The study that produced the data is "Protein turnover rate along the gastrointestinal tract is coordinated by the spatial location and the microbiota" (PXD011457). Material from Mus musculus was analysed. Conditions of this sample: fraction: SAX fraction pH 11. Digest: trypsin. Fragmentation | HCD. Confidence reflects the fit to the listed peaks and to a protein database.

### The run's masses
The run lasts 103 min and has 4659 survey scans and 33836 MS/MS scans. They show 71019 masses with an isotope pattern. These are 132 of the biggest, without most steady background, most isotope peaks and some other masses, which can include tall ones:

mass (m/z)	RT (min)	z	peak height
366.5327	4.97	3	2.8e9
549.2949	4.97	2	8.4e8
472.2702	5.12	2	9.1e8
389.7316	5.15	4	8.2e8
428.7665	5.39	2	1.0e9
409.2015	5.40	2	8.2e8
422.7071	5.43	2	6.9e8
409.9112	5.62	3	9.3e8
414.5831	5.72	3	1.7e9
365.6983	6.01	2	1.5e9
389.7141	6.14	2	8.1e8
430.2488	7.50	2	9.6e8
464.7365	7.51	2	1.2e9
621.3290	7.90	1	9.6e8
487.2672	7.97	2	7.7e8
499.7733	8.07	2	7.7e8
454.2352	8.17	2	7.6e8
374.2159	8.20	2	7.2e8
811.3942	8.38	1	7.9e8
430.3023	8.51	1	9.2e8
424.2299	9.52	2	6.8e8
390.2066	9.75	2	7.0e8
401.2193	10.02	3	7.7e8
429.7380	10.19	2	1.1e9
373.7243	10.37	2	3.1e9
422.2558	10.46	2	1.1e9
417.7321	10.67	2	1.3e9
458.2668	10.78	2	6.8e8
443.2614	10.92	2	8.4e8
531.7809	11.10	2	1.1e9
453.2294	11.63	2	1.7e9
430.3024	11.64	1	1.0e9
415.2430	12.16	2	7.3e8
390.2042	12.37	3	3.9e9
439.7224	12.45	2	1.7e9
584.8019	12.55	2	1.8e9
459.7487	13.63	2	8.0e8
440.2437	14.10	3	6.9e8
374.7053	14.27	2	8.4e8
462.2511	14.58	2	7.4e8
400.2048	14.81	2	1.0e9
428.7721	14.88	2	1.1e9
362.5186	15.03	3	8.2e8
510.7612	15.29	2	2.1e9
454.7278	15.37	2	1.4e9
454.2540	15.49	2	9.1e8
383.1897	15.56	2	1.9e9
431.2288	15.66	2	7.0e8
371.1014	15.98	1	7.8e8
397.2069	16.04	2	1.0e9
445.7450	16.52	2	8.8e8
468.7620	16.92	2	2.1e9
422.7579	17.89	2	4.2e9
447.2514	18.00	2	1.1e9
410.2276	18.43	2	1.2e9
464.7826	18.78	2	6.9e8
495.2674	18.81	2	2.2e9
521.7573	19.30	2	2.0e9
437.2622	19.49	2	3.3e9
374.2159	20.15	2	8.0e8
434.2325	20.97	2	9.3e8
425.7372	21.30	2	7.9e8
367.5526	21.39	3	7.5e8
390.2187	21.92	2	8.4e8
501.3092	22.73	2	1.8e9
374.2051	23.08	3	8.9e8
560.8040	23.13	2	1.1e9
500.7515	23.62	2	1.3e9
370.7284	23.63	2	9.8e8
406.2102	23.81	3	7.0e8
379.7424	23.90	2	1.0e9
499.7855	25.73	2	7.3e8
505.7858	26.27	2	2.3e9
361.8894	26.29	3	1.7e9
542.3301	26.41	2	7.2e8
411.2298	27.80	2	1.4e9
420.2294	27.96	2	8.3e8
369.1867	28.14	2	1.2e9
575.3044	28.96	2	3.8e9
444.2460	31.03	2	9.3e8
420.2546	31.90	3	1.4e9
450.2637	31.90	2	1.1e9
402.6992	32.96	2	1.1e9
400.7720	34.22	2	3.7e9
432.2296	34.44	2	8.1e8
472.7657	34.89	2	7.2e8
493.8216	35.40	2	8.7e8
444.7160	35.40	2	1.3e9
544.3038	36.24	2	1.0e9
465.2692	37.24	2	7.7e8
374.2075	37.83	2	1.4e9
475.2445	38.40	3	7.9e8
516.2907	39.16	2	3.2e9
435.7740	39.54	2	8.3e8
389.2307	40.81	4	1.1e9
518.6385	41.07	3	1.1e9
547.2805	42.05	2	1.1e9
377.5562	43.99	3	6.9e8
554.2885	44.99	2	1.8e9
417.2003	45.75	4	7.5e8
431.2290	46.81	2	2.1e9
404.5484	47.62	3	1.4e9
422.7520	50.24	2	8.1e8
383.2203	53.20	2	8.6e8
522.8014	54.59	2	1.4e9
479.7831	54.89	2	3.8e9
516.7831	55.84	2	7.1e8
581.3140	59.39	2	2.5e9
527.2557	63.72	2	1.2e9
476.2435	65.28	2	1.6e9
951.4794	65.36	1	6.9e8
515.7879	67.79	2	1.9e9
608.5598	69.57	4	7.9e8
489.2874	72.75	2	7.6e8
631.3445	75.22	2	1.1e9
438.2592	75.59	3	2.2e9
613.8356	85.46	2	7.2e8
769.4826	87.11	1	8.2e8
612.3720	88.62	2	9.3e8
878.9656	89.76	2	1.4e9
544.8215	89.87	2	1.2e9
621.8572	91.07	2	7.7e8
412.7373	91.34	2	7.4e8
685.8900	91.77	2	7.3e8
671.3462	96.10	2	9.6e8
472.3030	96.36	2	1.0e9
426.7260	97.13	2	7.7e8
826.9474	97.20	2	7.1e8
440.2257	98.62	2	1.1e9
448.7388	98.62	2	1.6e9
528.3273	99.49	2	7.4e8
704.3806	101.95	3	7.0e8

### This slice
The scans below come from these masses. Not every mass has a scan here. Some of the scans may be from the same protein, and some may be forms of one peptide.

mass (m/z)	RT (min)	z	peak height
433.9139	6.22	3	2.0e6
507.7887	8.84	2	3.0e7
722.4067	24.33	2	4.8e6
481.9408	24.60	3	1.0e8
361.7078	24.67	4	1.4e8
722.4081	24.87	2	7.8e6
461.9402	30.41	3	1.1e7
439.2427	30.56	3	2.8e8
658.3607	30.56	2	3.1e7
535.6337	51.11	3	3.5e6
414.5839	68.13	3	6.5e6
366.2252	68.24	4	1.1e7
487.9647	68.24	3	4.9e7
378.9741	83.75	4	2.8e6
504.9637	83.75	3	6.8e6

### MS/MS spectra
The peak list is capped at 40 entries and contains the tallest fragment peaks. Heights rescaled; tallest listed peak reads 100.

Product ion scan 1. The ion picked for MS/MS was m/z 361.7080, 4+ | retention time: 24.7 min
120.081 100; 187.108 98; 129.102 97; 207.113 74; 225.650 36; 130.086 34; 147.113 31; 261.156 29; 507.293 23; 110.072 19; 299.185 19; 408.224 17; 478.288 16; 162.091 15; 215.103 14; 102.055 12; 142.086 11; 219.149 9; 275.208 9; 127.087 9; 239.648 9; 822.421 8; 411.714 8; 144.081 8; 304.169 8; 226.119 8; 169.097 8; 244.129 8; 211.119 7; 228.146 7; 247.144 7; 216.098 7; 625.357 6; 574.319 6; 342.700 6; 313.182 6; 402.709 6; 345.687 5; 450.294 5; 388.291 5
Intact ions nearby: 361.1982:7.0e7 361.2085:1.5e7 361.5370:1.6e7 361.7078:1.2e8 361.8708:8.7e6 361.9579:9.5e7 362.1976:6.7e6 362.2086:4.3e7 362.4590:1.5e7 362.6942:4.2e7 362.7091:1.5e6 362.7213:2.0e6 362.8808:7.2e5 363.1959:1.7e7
Likeliest peptide: SFARIHETNLKK
Match probability: 90%
Lower-ranked matches: nothing close
Source protein: Aconitate hydratase, mitochondrial (Aco2, Q99KI0)
Fragment ions:
- 102.055: E immonium
- 110.072: H immonium
- 120.081: F immonium
- 129.102: y1-H2O
- 130.086: y1-NH3
- 147.113: y1
- 207.113: a2
- 275.208: y2
- 388.291: y3
- 478.288: ARIH internal

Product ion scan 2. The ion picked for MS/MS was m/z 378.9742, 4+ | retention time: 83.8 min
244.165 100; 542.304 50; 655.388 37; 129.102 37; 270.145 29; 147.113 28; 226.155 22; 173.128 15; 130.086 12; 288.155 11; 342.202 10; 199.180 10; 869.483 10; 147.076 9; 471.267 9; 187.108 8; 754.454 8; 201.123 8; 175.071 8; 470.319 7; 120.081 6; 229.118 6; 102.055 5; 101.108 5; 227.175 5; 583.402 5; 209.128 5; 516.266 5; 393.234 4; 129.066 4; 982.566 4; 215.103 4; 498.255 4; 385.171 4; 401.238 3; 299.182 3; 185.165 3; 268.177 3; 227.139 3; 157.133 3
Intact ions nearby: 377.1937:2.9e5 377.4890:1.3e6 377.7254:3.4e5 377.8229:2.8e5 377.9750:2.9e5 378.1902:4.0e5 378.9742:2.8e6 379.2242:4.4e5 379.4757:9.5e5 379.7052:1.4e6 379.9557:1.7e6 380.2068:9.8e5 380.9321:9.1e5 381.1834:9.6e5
Likeliest peptide: SSLLDVLAARKDPK
Match probability: 99%
Lower-ranked matches: nothing close
Source protein: Broad substrate specificity ATP-binding cassette transporter ABCG2 (Abcg2, Q7TMS5)
Fragment ions:
- 101.108: K immonium
- 129.102: y1-H2O
- 130.086: y1-NH3
- 147.076: a2
- 147.113: y1
- 173.128: SL-CO internal
- 175.071: b2
- 187.108: DV-CO internal
- 199.180: LL-CO internal
- 201.123: SL internal
- 215.103: DV internal
- 226.155: y2-H2O
- 227.139: y2-NH3
- 227.175: LL internal
- 229.118: LD internal
- 244.165: y2
- 270.145: b3-H2O
- 288.155: b3
- 299.182: AAR internal
- 342.202: LLD internal
- 393.234: y7^2
- 401.238: b4
- 471.267: ARKD internal
- 498.255: b5-H2O
- 516.266: b5

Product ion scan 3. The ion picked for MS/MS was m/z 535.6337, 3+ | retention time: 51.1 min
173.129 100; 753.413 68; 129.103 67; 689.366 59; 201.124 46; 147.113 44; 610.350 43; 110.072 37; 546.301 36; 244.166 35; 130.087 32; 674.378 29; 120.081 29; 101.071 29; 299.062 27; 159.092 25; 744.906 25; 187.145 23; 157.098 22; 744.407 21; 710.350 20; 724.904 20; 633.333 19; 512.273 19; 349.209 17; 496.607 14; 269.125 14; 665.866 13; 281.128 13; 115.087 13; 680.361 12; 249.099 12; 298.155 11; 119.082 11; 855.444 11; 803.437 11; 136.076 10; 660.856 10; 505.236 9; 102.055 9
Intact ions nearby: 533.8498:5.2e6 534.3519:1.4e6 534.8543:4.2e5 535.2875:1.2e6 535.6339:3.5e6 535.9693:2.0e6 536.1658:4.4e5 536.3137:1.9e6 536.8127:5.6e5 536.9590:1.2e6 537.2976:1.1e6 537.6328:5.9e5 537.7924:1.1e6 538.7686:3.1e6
Likeliest peptide: VGTQFIRGISGGERK
Match probability: 99%
Lower-ranked matches: nothing close
Source protein: Broad substrate specificity ATP-binding cassette transporter ABCG2 (Abcg2, Q7TMS5)
Fragment ions:
- 101.071: Q immonium
- 102.055: E immonium
- 120.081: F immonium
- 129.103: a2
- 130.087: y1-NH3
- 147.113: y1
- 157.098: b2
- 173.129: IS-CO internal
- 201.124: IS internal
- 546.301: y5
- 610.350: y11^2
- 633.333: y6
- 665.866: y12-NH3^2
- 674.378: y12^2
- 724.904: y13^2
- 744.407: y14-H2O^2
- 744.906: y14-NH3^2
- 753.413: y14^2
- 803.437: y8

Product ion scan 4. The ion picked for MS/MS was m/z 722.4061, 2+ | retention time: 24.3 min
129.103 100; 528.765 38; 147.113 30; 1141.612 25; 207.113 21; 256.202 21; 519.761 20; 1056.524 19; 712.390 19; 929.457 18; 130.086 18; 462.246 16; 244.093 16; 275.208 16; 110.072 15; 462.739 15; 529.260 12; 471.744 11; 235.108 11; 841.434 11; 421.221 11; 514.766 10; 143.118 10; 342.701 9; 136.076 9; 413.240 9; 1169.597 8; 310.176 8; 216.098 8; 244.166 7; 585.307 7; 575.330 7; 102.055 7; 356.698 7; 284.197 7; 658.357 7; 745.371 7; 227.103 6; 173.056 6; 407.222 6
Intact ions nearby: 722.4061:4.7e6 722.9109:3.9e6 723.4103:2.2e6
Likeliest peptide: SFARIHETNLKK
Match probability: 99%
Lower-ranked matches: nothing close
Source protein: Aconitate hydratase, mitochondrial (Aco2, Q99KI0)
Fragment ions:
- 102.055: E immonium
- 110.072: H immonium
- 129.103: y1-H2O
- 130.086: y1-NH3
- 147.113: y1
- 207.113: a2
- 216.098: TN internal
- 235.108: b2
- 275.208: y2
- 356.698: b6^2
- 421.221: b7^2
- 462.246: b4
- 462.739: b8-H2O^2
- 471.744: b8^2
- 519.761: b9-H2O^2
- 528.765: b9^2
- 575.330: b5
- 585.307: b10^2
- 712.390: b6
- 841.434: b7
- 1056.524: b9
- 1141.612: a10
- 1169.597: b10

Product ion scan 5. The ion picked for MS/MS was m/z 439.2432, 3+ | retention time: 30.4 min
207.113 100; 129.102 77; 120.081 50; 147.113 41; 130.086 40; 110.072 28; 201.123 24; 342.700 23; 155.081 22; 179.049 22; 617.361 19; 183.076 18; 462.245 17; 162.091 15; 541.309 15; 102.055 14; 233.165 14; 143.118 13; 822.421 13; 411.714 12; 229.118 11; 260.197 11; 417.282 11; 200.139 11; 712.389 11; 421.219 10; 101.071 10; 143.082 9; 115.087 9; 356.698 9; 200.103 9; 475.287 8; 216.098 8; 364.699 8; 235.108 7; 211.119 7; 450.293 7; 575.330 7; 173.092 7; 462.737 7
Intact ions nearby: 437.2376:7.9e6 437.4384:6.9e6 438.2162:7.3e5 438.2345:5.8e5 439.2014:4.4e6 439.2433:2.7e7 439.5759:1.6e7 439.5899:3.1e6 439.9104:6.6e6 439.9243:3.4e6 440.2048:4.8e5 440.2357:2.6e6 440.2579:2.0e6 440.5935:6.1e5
Compared with scan 4, the neutral mass is about 128.09 Da lighter. The peaks in common include scan 4's b2, b4, b5, b6, b6^2, b7^2 and y1.
Likeliest peptide: SFARIHETNLK
Match probability: 99%
Lower-ranked matches: nothing close
Source protein: Aconitate hydratase, mitochondrial (Aco2, Q99KI0)
Fragment ions:
- 102.055: E immonium
- 110.072: H immonium
- 120.081: F immonium
- 129.102: y1-H2O
- 130.086: y1-NH3
- 147.113: y1
- 207.113: a2
- 216.098: TN internal
- 235.108: b2
- 260.197: y2
- 356.698: b6^2
- 421.219: b7^2
- 462.245: b4
- 462.737: b8-H2O^2
- 475.287: y4
- 541.309: y9^2
- 575.330: b5
- 712.389: b6

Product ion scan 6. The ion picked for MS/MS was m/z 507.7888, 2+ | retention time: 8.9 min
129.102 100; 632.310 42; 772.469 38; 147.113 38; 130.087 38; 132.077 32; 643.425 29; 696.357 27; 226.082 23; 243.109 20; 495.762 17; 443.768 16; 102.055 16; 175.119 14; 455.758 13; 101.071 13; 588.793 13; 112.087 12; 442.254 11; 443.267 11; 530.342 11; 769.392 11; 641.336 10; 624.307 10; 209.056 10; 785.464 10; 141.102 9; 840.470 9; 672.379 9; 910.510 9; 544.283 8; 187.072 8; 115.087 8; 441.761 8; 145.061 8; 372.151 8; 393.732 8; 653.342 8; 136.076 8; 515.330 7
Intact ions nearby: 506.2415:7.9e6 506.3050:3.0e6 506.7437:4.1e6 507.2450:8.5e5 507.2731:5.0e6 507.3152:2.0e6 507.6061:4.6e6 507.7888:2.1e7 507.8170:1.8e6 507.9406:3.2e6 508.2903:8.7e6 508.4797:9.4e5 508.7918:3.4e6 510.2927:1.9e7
Likeliest peptide: NQELRQVK
Match probability: 99%
Lower-ranked matches: nothing close
Source protein: Importin-5 (Ipo5, Q8BKC5) (or a close relative)
Fragment ions:
- 101.071: Q immonium
- 102.055: E immonium
- 112.087: R-NH3 immonium
- 129.102: y1-H2O
- 130.087: y1-NH3
- 147.113: y1
- 226.082: b2-NH3
- 243.109: b2
- 372.151: b3
- 441.761: y7-H2O^2
- 442.254: y7-NH3^2
- 530.342: y4
- 624.307: b5-NH3
- 641.336: b5
- 643.425: y5
- 769.392: b6
- 772.469: y6

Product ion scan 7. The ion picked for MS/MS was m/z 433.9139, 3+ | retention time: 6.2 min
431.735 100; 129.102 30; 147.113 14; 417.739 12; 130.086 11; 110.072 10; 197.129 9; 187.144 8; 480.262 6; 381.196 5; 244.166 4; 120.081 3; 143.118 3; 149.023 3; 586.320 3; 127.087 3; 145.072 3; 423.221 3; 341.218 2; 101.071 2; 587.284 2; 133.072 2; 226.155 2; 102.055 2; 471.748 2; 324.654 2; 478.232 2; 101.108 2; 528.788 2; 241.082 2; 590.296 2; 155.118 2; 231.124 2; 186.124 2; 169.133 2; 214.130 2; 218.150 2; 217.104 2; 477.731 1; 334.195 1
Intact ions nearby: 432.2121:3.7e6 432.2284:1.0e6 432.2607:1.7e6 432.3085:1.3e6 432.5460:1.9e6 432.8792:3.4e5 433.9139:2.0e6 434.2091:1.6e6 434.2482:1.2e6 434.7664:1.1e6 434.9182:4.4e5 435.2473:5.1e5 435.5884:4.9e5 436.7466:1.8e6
Likeliest peptide: RGPPPRSGGPPPK
Match probability: 90%
Lower-ranked matches: nothing close
Source protein: RNA-binding motif protein, X chromosome (Rbmx, Q9WV02) (or a close relative)
Fragment ions:
- 101.108: K immonium
- 129.102: y1-H2O
- 130.086: y1-NH3
- 147.113: y1
- 214.130: b2
- 226.155: y2-H2O
- 244.166: y2
- 341.218: y3
- 423.221: b9-NH3^2
- 431.735: b9^2
- 471.748: b10-NH3^2
- 480.262: b10^2
- 528.788: b11^2

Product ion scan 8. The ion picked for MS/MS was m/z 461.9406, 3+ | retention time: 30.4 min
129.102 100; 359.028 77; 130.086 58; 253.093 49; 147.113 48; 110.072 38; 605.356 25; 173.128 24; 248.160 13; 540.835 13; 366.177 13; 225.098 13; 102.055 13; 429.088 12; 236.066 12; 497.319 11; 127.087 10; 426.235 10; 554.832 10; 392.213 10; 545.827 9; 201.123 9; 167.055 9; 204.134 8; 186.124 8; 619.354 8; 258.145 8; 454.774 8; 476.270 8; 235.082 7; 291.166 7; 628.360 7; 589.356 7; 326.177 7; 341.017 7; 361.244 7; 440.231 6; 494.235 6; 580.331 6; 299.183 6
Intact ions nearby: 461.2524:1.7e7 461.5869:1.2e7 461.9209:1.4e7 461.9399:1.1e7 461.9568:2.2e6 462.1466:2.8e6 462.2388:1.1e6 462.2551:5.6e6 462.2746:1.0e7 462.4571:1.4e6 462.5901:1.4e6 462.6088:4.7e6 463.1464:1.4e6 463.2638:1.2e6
Likeliest peptide: [Carbamidomethyl]-RLNRPLTLSEK
Match probability: 35%
Lower-ranked matches: anything else (confidence 65%)
Source protein: Aconitate hydratase, mitochondrial (Aco2, Q99KI0), if the peptide is right
Fragment ions:
- 102.055: E immonium
- 129.102: y1-H2O
- 130.086: y1-NH3
- 147.113: y1
- 258.145: y2-H2O
- 299.183: b4^2
- 454.774: b7^2
- 476.270: y4
- 545.827: b9-H2O^2
- 554.832: b9^2
- 580.331: b4-NH3
- 619.354: b10^2

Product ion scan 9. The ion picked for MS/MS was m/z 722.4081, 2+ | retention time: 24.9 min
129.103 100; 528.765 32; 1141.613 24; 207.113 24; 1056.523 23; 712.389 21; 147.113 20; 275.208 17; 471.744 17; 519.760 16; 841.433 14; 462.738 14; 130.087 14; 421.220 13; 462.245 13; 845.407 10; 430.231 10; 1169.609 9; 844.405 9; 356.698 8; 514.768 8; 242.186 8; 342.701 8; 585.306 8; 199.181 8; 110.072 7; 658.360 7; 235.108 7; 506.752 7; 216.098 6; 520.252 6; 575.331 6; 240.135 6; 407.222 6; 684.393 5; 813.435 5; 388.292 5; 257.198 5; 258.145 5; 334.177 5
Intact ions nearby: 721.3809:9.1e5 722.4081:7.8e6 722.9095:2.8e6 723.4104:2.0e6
The same neutral mass as scan 1, in a different charge state and at about the same time. Shared peaks include that scan's y1, y2 and y3.
Likeliest peptide: SFARIHETNLKK
Match probability: 99%
Lower-ranked matches: nothing close
Source protein: Aconitate hydratase, mitochondrial (Aco2, Q99KI0)
Fragment ions:
- 110.072: H immonium
- 129.103: y1-H2O
- 130.087: y1-NH3
- 147.113: y1
- 207.113: a2
- 216.098: TN internal
- 235.108: b2
- 242.186: LK internal
- 257.198: y2-H2O
- 275.208: y2
- 356.698: b6^2
- 388.292: y3
- 421.220: b7^2
- 462.245: b4
- 462.738: b8-H2O^2
- 471.744: b8^2
- 519.760: b9-H2O^2
- 520.252: b9-NH3^2
- 528.765: b9^2
- 575.331: b5
- 585.306: b10^2
- 684.393: a6
- 712.389: b6
- 813.435: a7
- 841.433: b7
- 1056.523: b9
- 1141.613: a10
- 1169.609: b10

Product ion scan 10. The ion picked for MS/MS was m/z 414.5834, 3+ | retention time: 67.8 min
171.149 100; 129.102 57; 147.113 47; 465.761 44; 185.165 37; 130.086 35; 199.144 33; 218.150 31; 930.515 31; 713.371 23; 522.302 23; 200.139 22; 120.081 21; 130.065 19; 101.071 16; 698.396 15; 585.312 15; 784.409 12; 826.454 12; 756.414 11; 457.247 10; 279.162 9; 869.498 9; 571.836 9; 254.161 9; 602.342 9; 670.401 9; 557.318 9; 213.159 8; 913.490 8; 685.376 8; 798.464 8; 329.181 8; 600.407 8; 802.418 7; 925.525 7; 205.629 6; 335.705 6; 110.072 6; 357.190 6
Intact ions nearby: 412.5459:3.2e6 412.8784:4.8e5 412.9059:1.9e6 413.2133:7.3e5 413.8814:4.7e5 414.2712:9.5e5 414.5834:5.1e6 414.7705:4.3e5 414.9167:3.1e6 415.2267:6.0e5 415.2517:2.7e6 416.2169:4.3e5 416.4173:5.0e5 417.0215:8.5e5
Likeliest peptide: VVIPRSPFQAK
Match probability: 99%
Lower-ranked matches: nothing close
Source protein: 2-oxoisovalerate dehydrogenase subunit beta, mitochondrial (Bckdhb, Q6P3A8)
Fragment ions:
- 101.071: Q immonium
- 120.081: F immonium
- 129.102: y1-H2O
- 130.086: y1-NH3
- 147.113: y1
- 171.149: a2
- 185.165: VI-CO internal
- 199.144: b2
- 200.139: y2-H2O
- 213.159: VI internal
- 218.150: y2
- 254.161: PR internal
- 329.181: y3-NH3
- 457.247: y8-NH3^2
- 465.761: y8^2
- 522.302: y9^2
- 571.836: y10^2
- 585.312: PRSPF internal
- 713.371: PRSPFQ internal
- 913.490: y8-NH3
- 930.515: y8

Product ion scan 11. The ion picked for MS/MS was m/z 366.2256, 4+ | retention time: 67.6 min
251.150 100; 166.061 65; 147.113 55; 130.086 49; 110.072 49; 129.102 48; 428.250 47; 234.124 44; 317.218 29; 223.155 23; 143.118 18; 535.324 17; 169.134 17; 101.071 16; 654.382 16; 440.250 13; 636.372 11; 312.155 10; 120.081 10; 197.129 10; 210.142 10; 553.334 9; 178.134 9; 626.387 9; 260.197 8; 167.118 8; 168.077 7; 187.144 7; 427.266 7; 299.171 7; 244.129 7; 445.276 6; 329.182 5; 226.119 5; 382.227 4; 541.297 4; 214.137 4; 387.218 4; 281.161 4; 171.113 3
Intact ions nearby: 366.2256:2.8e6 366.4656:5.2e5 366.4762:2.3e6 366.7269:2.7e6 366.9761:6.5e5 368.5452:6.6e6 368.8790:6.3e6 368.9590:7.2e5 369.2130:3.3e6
Likeliest peptide: IHPVDKLTIQGLK
Match probability: 90%
Lower-ranked matches: nothing close
Source protein: Aconitate hydratase, mitochondrial (Aco2, Q99KI0)
Fragment ions:
- 101.071: Q immonium
- 110.072: H immonium
- 129.102: y1-H2O
- 130.086: y1-NH3
- 143.118: GL-CO internal
- 147.113: y1
- 169.134: PV-CO internal
- 171.113: GL internal
- 197.129: PV internal
- 223.155: a2
- 244.129: DK internal
- 251.150: b2
- 260.197: y2
- 299.171: IQG internal
- 312.155: PVD internal
- 317.218: y3
- 427.266: y4-H2O
- 428.250: y4-NH3
- 440.250: PVDK internal
- 445.276: y4
- 553.334: PVDKL internal
- 654.382: PVDKLT internal

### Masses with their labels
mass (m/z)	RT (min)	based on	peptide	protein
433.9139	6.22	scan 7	RGPPPRSGGPPPK	Rbmx (or a close relative)
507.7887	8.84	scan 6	NQELRQVK	Ipo5 (or a close relative)
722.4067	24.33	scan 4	SFARIHETNLKK	Aco2
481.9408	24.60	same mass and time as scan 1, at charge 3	SFARIHETNLKK	Aco2
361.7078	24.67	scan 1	SFARIHETNLKK	Aco2
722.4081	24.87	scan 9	SFARIHETNLKK	Aco2
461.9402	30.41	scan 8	[Carbamidomethyl]-RLNRPLTLSEK (only a guess)	Aco2, if the peptide is right
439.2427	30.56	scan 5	SFARIHETNLK	Aco2
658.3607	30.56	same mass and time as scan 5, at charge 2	SFARIHETNLK	Aco2
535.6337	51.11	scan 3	VGTQFIRGISGGERK	Abcg2
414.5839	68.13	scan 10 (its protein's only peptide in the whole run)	VVIPRSPFQAK	Bckdhb (rests on one peptide)
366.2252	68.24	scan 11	IHPVDKLTIQGLK	Aco2
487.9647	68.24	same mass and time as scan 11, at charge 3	IHPVDKLTIQGLK	Aco2
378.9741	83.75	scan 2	SSLLDVLAARKDPK	Abcg2
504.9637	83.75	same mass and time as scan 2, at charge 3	SSLLDVLAARKDPK	Abcg2

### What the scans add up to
- Scans 1, 4, 5, 9 and 11: 3 peptides of Aconitate hydratase, mitochondrial (Aco2, Q99KI0). These scans cover residues 690-701 and 718-730 of its 780 residues. Scan 8 may belong here too.
- Scans 2 and 3: 2 peptides of Broad substrate specificity ATP-binding cassette transporter ABCG2 (Abcg2, Q7TMS5). These scans cover residues 86-99 and 177-191 of its 657 residues.